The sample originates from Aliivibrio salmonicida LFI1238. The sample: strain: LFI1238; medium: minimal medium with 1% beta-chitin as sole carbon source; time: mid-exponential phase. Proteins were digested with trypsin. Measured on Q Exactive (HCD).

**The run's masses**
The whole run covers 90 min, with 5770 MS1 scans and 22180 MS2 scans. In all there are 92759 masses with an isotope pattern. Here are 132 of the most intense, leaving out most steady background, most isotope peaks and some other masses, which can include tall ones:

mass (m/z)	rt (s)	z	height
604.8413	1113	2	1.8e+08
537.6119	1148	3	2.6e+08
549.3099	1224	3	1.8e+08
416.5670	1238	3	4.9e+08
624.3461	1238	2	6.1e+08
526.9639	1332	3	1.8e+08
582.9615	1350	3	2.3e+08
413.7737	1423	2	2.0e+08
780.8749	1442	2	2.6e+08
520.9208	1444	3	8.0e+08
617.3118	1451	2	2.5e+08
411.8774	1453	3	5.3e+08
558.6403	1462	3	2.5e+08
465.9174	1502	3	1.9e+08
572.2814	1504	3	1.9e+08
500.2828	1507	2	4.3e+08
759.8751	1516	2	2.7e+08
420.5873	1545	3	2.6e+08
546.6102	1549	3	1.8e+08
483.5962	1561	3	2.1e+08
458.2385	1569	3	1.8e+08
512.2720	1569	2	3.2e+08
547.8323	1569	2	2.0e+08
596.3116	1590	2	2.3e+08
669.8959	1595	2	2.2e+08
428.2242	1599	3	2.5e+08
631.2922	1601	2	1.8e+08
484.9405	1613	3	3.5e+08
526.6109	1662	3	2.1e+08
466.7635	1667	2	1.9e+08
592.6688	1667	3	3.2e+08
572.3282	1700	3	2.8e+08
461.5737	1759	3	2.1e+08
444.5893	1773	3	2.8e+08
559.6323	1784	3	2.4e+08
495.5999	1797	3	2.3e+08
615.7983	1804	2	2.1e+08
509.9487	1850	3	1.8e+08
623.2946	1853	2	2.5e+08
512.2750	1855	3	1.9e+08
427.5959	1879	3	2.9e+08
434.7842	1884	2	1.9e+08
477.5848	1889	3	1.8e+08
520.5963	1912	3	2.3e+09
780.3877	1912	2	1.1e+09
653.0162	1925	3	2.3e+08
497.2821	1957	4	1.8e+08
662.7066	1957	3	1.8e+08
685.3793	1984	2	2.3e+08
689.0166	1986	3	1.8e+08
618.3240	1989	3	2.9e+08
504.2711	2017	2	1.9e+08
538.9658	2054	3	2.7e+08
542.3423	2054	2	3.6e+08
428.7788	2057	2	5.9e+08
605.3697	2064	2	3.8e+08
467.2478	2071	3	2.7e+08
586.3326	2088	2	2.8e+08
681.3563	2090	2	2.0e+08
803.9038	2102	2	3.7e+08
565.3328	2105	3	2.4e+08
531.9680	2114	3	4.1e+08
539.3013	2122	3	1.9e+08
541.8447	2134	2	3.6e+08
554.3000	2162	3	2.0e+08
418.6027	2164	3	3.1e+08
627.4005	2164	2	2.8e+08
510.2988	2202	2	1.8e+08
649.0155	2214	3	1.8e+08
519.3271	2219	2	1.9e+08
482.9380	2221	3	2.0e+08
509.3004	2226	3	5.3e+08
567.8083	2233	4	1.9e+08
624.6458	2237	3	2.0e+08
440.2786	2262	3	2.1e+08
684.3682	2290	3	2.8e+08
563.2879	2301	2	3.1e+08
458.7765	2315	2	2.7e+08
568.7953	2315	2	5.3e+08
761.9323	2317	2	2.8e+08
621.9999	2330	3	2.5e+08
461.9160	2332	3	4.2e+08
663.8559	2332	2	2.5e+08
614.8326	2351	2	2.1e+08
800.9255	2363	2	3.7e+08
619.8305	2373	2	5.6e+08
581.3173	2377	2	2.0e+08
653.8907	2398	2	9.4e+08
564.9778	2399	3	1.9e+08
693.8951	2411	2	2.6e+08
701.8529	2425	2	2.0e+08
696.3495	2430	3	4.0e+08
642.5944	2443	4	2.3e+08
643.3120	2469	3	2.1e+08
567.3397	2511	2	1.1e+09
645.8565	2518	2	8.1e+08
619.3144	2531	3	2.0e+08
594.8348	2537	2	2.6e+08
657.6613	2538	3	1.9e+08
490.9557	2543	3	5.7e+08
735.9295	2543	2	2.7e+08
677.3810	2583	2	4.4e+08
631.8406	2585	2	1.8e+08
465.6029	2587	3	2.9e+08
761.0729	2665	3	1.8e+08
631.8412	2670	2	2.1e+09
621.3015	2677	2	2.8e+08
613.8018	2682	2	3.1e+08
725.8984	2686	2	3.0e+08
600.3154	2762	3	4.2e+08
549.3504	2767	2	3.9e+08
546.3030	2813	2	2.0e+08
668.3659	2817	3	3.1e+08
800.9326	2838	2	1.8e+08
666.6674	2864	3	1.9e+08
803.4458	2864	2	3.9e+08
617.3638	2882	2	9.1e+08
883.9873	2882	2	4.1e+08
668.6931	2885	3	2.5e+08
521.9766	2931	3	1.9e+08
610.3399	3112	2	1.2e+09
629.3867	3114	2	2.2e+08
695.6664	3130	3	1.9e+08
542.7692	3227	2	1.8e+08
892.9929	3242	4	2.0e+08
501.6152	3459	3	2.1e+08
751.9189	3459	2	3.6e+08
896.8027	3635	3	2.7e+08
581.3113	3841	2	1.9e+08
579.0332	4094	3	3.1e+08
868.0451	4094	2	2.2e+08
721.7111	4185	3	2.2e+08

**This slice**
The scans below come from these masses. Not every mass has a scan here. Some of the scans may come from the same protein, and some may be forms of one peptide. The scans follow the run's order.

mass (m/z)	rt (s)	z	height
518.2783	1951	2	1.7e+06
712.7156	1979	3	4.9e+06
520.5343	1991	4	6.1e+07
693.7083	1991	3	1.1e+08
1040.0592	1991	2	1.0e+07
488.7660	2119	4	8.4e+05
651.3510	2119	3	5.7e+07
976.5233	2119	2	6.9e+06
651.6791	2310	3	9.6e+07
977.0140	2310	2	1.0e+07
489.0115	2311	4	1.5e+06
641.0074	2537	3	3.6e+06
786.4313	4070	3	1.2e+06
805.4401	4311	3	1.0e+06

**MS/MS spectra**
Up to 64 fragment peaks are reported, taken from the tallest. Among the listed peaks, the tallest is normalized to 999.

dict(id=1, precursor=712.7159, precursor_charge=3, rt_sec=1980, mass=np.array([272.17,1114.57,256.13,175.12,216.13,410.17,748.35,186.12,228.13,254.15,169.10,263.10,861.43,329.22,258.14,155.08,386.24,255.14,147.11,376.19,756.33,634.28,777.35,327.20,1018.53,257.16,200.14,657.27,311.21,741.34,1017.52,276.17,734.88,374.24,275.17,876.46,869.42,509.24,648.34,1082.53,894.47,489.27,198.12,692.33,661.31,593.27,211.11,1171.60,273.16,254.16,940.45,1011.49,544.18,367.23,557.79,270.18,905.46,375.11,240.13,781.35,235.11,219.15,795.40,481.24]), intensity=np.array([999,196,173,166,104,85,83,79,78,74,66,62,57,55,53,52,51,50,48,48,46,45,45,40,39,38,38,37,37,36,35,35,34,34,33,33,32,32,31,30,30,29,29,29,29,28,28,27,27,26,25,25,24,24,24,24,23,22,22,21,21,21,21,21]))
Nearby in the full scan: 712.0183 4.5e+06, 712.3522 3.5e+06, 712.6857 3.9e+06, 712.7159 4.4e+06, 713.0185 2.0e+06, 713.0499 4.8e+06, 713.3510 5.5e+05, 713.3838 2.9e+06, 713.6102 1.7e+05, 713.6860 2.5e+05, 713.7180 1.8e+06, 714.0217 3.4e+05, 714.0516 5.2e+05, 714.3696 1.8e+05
Labelled peaks:
  147.11 y1
  275.17 y2
  374.24 y3
  489.27 y4
  661.31 y6
  748.35 y7
  861.43 y8
  1017.52 y10
  1114.57 y11
  557.79 y11^2
  273.16 b2
  386.24 b3
  648.34 b5
  795.40 b6
  894.47 b7
  257.16 y2-H2O
  258.14 y2-NH3
  255.14 b2-H2O
  256.13 b2-NH3
  876.46 b7-H2O
  254.15 internal-PGV
  270.18 internal-GVI
  367.23 internal-PGVI
  375.11 internal-SGDD
  376.19 internal-IFD
  410.17 internal-FDF
  509.24 internal-FDFV
  1018.53 y10 13C
Assignment: [+57.0215]-SKIFDFVKPGVISGDDVQK
Est. probability: 0.65
Alternatives: SK[+57.0215]IFDFVKPGVISGDDVQK, probability 0.05
The doubt is over which residue is modified.
Source protein: Fructose-bisphosphate aldolase (fbaA, B6EMW3), if the peptide is right

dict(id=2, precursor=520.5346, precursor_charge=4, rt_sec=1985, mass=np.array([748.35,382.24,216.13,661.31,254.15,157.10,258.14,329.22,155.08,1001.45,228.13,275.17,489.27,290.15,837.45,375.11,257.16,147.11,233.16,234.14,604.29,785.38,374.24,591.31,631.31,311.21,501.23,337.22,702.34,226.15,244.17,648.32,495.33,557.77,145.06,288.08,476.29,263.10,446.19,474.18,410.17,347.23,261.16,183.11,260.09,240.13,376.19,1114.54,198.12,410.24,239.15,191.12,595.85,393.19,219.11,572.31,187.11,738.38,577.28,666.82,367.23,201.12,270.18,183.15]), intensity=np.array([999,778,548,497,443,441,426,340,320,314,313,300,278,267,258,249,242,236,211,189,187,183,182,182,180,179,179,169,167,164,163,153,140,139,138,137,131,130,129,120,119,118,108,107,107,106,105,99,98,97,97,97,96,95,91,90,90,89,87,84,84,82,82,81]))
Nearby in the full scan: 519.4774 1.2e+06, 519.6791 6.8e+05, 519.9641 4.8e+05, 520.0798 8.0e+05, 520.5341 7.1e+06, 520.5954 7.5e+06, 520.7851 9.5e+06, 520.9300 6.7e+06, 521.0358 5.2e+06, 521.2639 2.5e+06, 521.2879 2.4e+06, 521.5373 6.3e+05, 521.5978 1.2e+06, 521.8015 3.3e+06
Labelled peaks:
  147.11 y1
  275.17 y2
  374.24 y3
  489.27 y4
  604.29 y5
  661.31 y6
  748.35 y7
  216.13 b2
  329.22 b3
  476.29 b4
  591.31 b5
  738.38 b6
  837.45 b7
  257.16 y2-H2O
  258.14 y2-NH3
  198.12 b2-H2O
  311.21 b3-H2O
  254.15 internal-PGV
  260.09 internal-SGD
  270.18 internal-GVI
  288.08 internal-GDD
  367.23 internal-PGVI
  375.11 internal-SGDD
  376.19 internal-IFD
  382.24 internal-VKPG
  410.17 internal-FDF
Assignment: SKIFDFVKPGVISGDDVQK
Est. probability: 0.99
Alternatives: -
Source protein: Fructose-bisphosphate aldolase (fbaA, B6EMW3)
Probably mixed in: GVAAFLSEHADDLSK [z=3] - b2 157.10, b3 228.13, y2 234.14, y3 347.23, y5 577.28, y6 648.32, y7 785.38, y9 1001.45, y10 1114.54

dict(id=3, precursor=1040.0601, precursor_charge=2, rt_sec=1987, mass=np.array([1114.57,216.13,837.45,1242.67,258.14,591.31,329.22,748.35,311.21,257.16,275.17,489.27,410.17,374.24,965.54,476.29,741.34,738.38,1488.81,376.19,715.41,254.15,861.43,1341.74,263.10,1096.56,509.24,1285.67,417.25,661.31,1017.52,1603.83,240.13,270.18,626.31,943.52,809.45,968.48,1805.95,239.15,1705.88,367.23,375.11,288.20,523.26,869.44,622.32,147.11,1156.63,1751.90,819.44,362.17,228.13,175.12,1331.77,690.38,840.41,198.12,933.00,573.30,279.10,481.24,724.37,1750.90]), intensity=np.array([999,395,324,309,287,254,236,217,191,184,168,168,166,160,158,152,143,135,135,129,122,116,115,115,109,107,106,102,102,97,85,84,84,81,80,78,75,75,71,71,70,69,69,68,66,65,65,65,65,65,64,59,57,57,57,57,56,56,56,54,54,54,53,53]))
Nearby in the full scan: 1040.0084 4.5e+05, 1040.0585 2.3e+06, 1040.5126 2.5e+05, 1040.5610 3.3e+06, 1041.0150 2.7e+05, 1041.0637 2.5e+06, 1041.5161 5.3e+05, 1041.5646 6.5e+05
The same neutral mass as scan 2, at another charge and at about the same time. Shared peaks include scan 2's b6, b7, y1, y2, y3, y4, y6 and y7.
Labelled peaks:
  147.11 y1
  275.17 y2
  374.24 y3
  489.27 y4
  661.31 y6
  748.35 y7
  861.43 y8
  1017.52 y10
  1114.57 y11
  1242.67 y12
  1341.74 y13
  1488.81 y14
  1603.83 y15
  1750.90 y16
  216.13 b2
  329.22 b3
  476.29 b4
  591.31 b5
  738.38 b6
  837.45 b7
  965.54 b8
  1331.77 b12
  1705.88 b16
  257.16 y2-H2O
  258.14 y2-NH3
  1096.56 y11-H2O
  198.12 b2-H2O
  311.21 b3-H2O
  573.30 b5-H2O
  819.44 b7-H2O
  809.45 a7
  228.13 internal-VQ
  254.15 internal-PGV
  263.10 internal-FD
  270.18 internal-GVI
  362.17 internal-DFV
  367.23 internal-PGVI
  375.11 internal-SGDD
  376.19 internal-IFD
  410.17 internal-FDF
  509.24 internal-FDFV
  523.26 internal-IFDF
  1751.90 y16 13C
Assignment: SKIFDFVKPGVISGDDVQK
Est. probability: 0.99
Alternatives: -
Source protein: Fructose-bisphosphate aldolase (fbaA, B6EMW3)

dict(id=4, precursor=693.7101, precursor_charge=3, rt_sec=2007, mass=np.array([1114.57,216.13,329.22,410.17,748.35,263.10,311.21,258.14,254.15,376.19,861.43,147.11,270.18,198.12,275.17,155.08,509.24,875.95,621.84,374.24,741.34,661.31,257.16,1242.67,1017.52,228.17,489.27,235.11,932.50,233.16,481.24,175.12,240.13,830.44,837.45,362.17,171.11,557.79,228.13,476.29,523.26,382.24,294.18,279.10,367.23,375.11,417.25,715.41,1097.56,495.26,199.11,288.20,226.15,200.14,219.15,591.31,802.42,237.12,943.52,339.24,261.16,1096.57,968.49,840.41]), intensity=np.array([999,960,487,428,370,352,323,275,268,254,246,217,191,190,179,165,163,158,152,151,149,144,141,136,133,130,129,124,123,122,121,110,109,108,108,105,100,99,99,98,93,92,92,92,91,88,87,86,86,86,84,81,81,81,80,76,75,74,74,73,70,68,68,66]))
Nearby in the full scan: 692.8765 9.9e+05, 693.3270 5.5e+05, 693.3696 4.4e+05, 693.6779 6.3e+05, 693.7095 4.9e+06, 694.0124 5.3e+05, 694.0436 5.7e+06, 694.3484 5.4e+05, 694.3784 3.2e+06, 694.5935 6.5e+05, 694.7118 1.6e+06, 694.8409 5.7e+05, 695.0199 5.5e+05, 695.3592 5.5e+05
Same neutral mass as scan 2, in a different charge state and at about the same time. Recurring here: scan 2's b5, b7, y1, y2, y3, y4, y6 and y7.
Labelled peaks:
  147.11 y1
  275.17 y2
  374.24 y3
  489.27 y4
  661.31 y6
  748.35 y7
  861.43 y8
  1017.52 y10
  1114.57 y11
  557.79 y11^2
  1242.67 y12
  621.84 y12^2
  802.42 y15^2
  875.95 y16^2
  932.50 y17^2
  216.13 b2
  329.22 b3
  476.29 b4
  591.31 b5
  837.45 b7
  257.16 y2-H2O
  258.14 y2-NH3
  1096.57 y11-H2O
  198.12 b2-H2O
  199.11 b2-NH3
  311.21 b3-H2O
  155.08 internal-PG
  200.14 internal-VQ-CO
  226.15 internal-KP
  228.13 internal-VQ
  228.17 internal-VK
  233.16 internal-IF-CO
  235.11 internal-FD-CO
  254.15 internal-PGV
  261.16 internal-IF
  263.10 internal-FD
  270.18 internal-GVI
  362.17 internal-DFV
  367.23 internal-PGVI
  375.11 internal-SGDD
  376.19 internal-IFD
  382.24 internal-VKPG
  410.17 internal-FDF
  509.24 internal-FDFV
  523.26 internal-IFDF
Assignment: SKIFDFVKPGVISGDDVQK
Est. probability: 0.99
Alternatives: -
Source protein: Fructose-bisphosphate aldolase (fbaA, B6EMW3)

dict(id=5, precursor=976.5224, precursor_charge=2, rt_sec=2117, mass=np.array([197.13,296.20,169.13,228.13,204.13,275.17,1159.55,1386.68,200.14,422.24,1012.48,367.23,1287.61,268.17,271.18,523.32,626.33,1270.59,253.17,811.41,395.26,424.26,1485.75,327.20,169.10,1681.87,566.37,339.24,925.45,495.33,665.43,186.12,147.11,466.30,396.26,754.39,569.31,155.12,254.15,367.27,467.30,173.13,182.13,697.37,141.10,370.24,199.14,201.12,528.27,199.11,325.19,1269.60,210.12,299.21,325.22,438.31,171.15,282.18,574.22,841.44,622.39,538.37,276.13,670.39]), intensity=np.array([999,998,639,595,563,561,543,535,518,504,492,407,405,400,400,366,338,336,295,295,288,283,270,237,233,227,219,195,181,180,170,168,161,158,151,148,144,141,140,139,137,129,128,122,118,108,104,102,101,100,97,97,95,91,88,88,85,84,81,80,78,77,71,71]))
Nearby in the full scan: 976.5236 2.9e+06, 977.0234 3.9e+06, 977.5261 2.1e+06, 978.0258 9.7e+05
Labelled peaks:
  147.11 y1
  204.13 y2
  275.17 y3
  422.24 y4
  569.31 y5
  626.33 y6
  697.37 y7
  754.39 y8
  811.41 y9
  925.45 y10
  1012.48 y11
  1159.55 y12
  1287.61 y13
  1386.68 y14
  1485.75 y15
  1681.87 y17
  841.44 y17^2
  200.14 b2
  271.18 b3
  467.30 b5
  566.37 b6
  665.43 b7
  186.12 y2-H2O
  1269.60 y13-H2O
  1270.59 y13-NH3
  182.13 b2-H2O
  253.17 b3-H2O
  254.15 b3-NH3
  538.37 a6
  141.10 internal-AP-CO
  169.10 internal-AP
  169.13 internal-PV-CO
  171.15 internal-VV-CO
  197.13 internal-PV
  199.14 internal-VV
  228.13 internal-VQ
  268.17 internal-APV
  276.13 internal-QF
  296.20 internal-PVV
  327.20 internal-VVQ
  367.23 internal-APVV
  395.26 internal-PVVV
  396.26 internal-KAPV
  523.32 internal-PVVVQ
  670.39 internal-PVVVQF
Assignment: AKAPVVVQFSNGGAGFFAGK
Est. probability: 0.99
Alternatives: -
Source protein: Fructose-bisphosphate aldolase (fbaA, B6EMW3)

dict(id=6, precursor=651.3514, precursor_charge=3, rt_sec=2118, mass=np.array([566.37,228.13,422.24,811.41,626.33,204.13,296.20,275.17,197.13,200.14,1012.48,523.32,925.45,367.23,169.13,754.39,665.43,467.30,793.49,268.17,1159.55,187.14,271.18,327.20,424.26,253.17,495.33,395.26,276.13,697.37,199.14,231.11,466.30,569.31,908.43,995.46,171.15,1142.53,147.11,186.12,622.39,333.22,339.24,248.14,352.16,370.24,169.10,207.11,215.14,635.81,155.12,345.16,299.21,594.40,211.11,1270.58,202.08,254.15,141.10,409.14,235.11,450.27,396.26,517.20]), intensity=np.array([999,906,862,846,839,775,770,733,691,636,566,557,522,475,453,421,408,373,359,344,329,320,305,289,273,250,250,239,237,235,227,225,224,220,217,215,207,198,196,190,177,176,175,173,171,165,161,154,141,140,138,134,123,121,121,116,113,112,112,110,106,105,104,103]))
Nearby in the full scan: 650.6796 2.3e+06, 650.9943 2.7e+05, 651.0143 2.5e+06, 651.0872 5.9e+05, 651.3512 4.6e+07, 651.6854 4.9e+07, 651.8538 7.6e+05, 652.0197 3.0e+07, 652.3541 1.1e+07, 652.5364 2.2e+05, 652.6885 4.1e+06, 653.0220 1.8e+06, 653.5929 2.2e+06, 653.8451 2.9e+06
The same neutral mass as scan 5, in a different charge state and at about the same time. Recurring here: scan 5's y5, y6, y7, y8, y9, y10, y11 and y12.
Labelled peaks:
  147.11 y1
  204.13 y2
  275.17 y3
  422.24 y4
  569.31 y5
  626.33 y6
  697.37 y7
  754.39 y8
  811.41 y9
  925.45 y10
  1012.48 y11
  1159.55 y12
  200.14 b2
  271.18 b3
  467.30 b5
  566.37 b6
  665.43 b7
  333.22 b7^2
  793.49 b8
  186.12 y2-H2O
  908.43 y10-NH3
  995.46 y11-NH3
  1142.53 y12-NH3
  1270.58 y13-NH3
  253.17 b3-H2O
  254.15 b3-NH3
  450.27 b5-NH3
  141.10 internal-AP-CO
  169.10 internal-AP
  169.13 internal-PV-CO
  171.15 internal-VV-CO
  197.13 internal-PV
  199.14 internal-VV
  202.08 internal-SN
  207.11 internal-FS-CO
  228.13 internal-VQ
  235.11 internal-FS
  248.14 internal-QF-CO
  268.17 internal-APV
  276.13 internal-QF
  296.20 internal-PVV
  327.20 internal-VVQ
  352.16 internal-GFF
  367.23 internal-APVV
  395.26 internal-PVVV
  396.26 internal-KAPV
  523.32 internal-PVVVQ
Assignment: AKAPVVVQFSNGGAGFFAGK
Est. probability: 0.99
Alternatives: -
Source protein: Fructose-bisphosphate aldolase (fbaA, B6EMW3)

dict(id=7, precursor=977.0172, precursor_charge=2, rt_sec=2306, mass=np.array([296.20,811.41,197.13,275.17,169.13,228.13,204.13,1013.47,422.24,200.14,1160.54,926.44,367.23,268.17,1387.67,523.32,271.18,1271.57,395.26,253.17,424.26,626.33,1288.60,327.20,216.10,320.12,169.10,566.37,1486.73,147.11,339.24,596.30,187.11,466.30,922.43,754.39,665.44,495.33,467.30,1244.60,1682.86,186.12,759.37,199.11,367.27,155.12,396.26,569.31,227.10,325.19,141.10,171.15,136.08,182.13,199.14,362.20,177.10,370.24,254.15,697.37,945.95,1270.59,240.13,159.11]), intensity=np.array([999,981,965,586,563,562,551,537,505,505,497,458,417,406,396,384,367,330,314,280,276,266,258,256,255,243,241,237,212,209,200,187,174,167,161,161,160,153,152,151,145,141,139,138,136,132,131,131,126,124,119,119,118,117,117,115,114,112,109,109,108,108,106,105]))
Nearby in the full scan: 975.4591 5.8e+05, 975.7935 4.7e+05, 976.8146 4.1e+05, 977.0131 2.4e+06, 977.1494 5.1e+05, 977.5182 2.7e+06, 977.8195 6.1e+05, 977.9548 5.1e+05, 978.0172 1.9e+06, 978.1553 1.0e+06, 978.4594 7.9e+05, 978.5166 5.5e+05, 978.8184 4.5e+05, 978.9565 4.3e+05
Compared with scan 6, this peptide measures about 0.99 Da heavier. The peaks in common include scan 6's y2, y3, y4, y5, y6, y7, y8 and y9. Shifted by that mass: scan 6's y10 to 926.44, y11 to 1013.47, y12 to 1160.54.
Labelled peaks:
  147.11 y1
  204.13 y2
  275.17 y3
  422.24 y4
  569.31 y5
  626.33 y6
  697.37 y7
  754.39 y8
  811.41 y9
  926.44 y10
  1013.47 y11
  1160.54 y12
  1288.60 y13
  1387.67 y14
  1486.73 y15
  1682.86 y17
  200.14 b2
  271.18 b3
  467.30 b5
  566.37 b6
  665.44 b7
  186.12 y2-H2O
  187.11 y2-NH3
  1270.59 y13-H2O
  1271.57 y13-NH3
  182.13 b2-H2O
  253.17 b3-H2O
  254.15 b3-NH3
  141.10 internal-AP-CO
  169.10 internal-AP
  169.13 internal-PV-CO
  171.15 internal-VV-CO
  197.13 internal-PV
  199.14 internal-VV
  228.13 internal-VQ
  268.17 internal-APV
  296.20 internal-PVV
  327.20 internal-VVQ
  367.23 internal-APVV
  395.26 internal-PVVV
  396.26 internal-KAPV
  523.32 internal-PVVVQ
Assignment: AKAPVVVQFSN[+0.9840]GGAGFFAGK
Est. probability: 0.99
Alternatives: -
Source protein: Fructose-bisphosphate aldolase (fbaA, B6EMW3)

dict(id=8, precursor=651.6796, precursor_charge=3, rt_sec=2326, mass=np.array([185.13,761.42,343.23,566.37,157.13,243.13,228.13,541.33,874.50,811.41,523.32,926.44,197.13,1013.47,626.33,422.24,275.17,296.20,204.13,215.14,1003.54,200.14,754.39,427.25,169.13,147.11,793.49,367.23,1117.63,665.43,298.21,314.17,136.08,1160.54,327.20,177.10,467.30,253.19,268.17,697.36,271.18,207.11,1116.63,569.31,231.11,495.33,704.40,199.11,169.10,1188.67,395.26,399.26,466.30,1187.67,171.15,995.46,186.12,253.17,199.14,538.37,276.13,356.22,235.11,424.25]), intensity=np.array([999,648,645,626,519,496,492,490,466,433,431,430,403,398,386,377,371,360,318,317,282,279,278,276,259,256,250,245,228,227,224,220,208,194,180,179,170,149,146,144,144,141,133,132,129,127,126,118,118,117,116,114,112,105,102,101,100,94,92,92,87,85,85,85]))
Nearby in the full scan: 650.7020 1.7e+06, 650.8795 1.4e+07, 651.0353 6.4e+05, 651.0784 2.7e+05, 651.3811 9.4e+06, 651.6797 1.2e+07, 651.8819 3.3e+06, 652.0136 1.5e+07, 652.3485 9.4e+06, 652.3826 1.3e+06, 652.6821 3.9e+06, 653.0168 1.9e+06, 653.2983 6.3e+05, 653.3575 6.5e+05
Same neutral mass as scan 7, in a different charge state and at about the same time. Recurring here: scan 7's y5, y6, y7, y8, y9, y10, y11 and y12.
Labelled peaks:
  147.11 y1
  204.13 y2
  275.17 y3
  422.24 y4
  569.31 y5
  626.33 y6
  697.36 y7
  754.39 y8
  811.41 y9
  926.44 y10
  1013.47 y11
  1160.54 y12
  200.14 b2
  271.18 b3
  467.30 b5
  566.37 b6
  665.43 b7
  793.49 b8
  186.12 y2-H2O
  995.46 y11-H2O
  253.17 b3-H2O
  538.37 a6
  268.17 internal-APV
  276.13 internal-AGF
  296.20 internal-PVV
  298.21 internal-VVV
  327.20 internal-VVQ
  367.23 internal-APVV
  395.26 internal-PVVV
  523.32 internal-PVVVQ
Assignment: AKAPVVVQFSN[+0.9840]GGAGFFAGK
Est. probability: 0.99
Alternatives: -
Source protein: Fructose-bisphosphate aldolase (fbaA, B6EMW3)

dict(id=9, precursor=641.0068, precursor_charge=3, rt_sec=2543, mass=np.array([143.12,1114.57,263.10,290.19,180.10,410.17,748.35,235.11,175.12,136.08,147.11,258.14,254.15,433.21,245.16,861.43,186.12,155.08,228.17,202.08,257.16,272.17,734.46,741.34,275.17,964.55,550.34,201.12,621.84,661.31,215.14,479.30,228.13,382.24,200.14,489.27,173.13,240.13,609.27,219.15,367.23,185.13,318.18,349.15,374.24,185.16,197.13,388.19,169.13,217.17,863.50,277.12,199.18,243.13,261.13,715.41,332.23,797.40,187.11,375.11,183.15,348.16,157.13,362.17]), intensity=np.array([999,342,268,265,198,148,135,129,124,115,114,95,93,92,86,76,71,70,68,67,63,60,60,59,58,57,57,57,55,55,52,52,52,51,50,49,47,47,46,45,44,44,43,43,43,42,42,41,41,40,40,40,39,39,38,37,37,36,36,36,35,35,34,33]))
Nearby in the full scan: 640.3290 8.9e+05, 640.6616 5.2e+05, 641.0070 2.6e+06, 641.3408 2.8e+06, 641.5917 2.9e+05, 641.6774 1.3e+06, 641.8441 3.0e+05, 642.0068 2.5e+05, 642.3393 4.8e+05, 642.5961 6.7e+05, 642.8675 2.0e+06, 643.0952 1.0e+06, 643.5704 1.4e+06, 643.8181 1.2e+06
Compared with scan 3, the neutral mass is about 158.11 Da lighter. Recurring here: scan 3's y1, y2, y3, y4, y6, y7, y8 and y11. Moved by the same mass: scan 3's b4 to 318.18 (b2 here), b5 to 433.21 (b3 here).
Labelled peaks:
  147.11 y1
  275.17 y2
  374.24 y3
  489.27 y4
  661.31 y6
  748.35 y7
  861.43 y8
  1114.57 y11
  621.84 y12^2
  318.18 b2
  433.21 b3
  257.16 y2-H2O
  258.14 y2-NH3
  143.12 a1
  290.19 a2
  155.08 internal-PG
  173.13 internal-IS-CO
  200.14 internal-VQ-CO
  201.12 internal-IS
  228.13 internal-VQ
  228.17 internal-VK
  235.11 internal-FD-CO
  254.15 internal-PGV
  263.10 internal-FD
  362.17 internal-DFV
  367.23 internal-PGVI
  375.11 internal-SGDD
  382.24 internal-VKPG
  410.17 internal-FDF
Assignment: [+57.0215]-IFDFVKPGVISGDDVQK
Est. probability: 0.70
Alternatives: -
Source protein: Fructose-bisphosphate aldolase (fbaA, B6EMW3), if the peptide is right

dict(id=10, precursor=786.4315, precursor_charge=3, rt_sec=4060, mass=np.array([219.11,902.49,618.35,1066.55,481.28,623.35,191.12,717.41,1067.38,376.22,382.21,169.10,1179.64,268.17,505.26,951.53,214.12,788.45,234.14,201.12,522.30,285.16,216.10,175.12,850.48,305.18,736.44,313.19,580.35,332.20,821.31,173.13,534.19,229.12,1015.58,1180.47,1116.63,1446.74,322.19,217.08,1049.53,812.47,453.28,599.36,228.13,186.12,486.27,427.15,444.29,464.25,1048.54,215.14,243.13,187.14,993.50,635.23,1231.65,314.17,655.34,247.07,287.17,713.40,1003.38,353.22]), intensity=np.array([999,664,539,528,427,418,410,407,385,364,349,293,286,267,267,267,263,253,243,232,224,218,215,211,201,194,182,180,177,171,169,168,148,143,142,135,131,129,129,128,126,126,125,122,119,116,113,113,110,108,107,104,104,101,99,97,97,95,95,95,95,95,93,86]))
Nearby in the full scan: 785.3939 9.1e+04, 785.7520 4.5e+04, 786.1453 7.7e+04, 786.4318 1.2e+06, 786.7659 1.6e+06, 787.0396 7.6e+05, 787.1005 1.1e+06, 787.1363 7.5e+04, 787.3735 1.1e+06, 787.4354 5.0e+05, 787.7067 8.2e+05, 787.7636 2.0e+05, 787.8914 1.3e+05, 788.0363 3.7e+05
Labelled peaks:
  234.14 y2
  305.18 y3
  376.22 y4
  505.26 y5
  618.35 y6
  717.41 y7
  788.45 y8
  902.49 y9
  1015.58 y10
  1116.63 y11
  1231.65 y12
  1446.74 y14
  219.11 b2
  332.20 b3
  599.36 b6
  713.40 b7
  812.47 b8
  287.17 y3-H2O
  191.12 a2
  268.17 internal-PAV
  285.16 internal-AVN
  313.19 internal-VNV
  314.17 internal-LEA
  353.22 internal-ALPA
  382.21 internal-PAVN
  481.28 internal-PAVNV
  580.35 internal-PAVNVV
Assignment: FALPAVNVVNTDTINAVLEAASK
Est. probability: 0.99
Alternatives: -
Source protein: Fructose-bisphosphate aldolase (fbaA, B6EMW3)
Probably mixed in: M[+15.9949]KDDEWMDILDTNLTSIFR [z=3] - y1 175.12, y2 322.19, y4 522.30, y5 623.35, b5 635.23, y6 736.44, b6 821.31, y7 850.48, y8 951.53, y9 1066.55, b8 1067.38, y10 1179.64, b9 1180.47

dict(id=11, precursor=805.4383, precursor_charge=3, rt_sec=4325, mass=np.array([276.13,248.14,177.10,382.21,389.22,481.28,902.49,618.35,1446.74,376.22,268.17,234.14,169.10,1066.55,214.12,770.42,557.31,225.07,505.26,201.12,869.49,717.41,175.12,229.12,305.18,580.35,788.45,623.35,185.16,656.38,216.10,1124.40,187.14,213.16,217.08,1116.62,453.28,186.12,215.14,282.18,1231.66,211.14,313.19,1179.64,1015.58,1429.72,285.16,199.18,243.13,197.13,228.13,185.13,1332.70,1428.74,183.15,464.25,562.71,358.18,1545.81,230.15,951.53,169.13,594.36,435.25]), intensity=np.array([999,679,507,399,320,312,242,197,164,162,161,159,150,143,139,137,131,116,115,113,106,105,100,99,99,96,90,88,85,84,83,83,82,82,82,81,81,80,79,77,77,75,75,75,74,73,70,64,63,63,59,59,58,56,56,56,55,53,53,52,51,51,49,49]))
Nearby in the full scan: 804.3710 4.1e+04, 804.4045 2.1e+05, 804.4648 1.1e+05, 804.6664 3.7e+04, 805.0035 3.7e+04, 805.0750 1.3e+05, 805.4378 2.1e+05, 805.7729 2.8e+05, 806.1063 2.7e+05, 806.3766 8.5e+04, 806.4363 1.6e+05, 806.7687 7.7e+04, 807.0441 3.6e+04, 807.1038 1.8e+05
Relative to scan 10, the neutral mass is about 57.02 Da heavier. Recurring here: that scan's y6, y7, y8, y9, y10, y11, y12 and y14. Moved by the same mass: scan 10's b2 to 276.13, b3 to 389.22, b6 to 656.38, b7 to 770.42, b8 to 869.49.
Labelled peaks:
  234.14 y2
  305.18 y3
  376.22 y4
  505.26 y5
  618.35 y6
  717.41 y7
  788.45 y8
  902.49 y9
  1015.58 y10
  1116.62 y11
  1231.66 y12
  1332.70 y13
  1446.74 y14
  1545.81 y15
  276.13 b2
  389.22 b3
  557.31 b5
  656.38 b6
  770.42 b7
  869.49 b8
  1428.74 y14-H2O
  1429.72 y14-NH3
  951.53 b9-NH3
  177.10 a1
  248.14 a2
  169.10 internal-PA
  183.15 internal-LP-CO
  185.13 internal-AL
  185.16 internal-VL-CO
  186.12 internal-VN-CO
  187.14 internal-TI-CO
  197.13 internal-TI-H2O
  211.14 internal-LP
  213.16 internal-VL
  214.12 internal-VN
  215.14 internal-TI
  216.10 internal-NT
  217.08 internal-TD
  228.13 internal-IN
  243.13 internal-LE
  268.17 internal-PAV
  282.18 internal-ALP
  285.16 internal-AVN
  313.19 internal-VNV
  382.21 internal-PAVN
  481.28 internal-PAVNV
  580.35 internal-PAVNVV
Assignment: [+57.0215]-FALPAVNVVNTDTINAVLEAASK
Est. probability: 0.70
Alternatives: -
Source protein: Fructose-bisphosphate aldolase (fbaA, B6EMW3), if the peptide is right

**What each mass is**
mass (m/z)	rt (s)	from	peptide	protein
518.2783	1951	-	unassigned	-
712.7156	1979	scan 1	[+57.0215]-SKIFDFVKPGVISGDDVQK (uncertain)	fbaA, if the peptide is right
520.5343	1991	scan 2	SKIFDFVKPGVISGDDVQK	fbaA
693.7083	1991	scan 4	SKIFDFVKPGVISGDDVQK	fbaA
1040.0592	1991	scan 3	SKIFDFVKPGVISGDDVQK	fbaA
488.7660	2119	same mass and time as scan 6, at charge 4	AKAPVVVQFSNGGAGFFAGK	fbaA
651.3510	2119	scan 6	AKAPVVVQFSNGGAGFFAGK	fbaA
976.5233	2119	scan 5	AKAPVVVQFSNGGAGFFAGK	fbaA
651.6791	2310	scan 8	AKAPVVVQFSN[+0.9840]GGAGFFAGK	fbaA
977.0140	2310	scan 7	AKAPVVVQFSN[+0.9840]GGAGFFAGK	fbaA
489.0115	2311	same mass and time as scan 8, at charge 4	AKAPVVVQFSN[+0.9840]GGAGFFAGK	fbaA
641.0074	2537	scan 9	[+57.0215]-IFDFVKPGVISGDDVQK (uncertain)	fbaA, if the peptide is right
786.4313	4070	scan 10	FALPAVNVVNTDTINAVLEAASK	fbaA
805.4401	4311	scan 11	[+57.0215]-FALPAVNVVNTDTINAVLEAASK (uncertain)	fbaA, if the peptide is right

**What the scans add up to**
- Scans 2, 3, 4, 5, 6, 7, 8 and 10: 3 peptides of Fructose-bisphosphate aldolase (fbaA, B6EMW3). These scans cover residues 2-20 and 30-72 of its 358 residues. Scans 1, 9 and 11 may belong here too.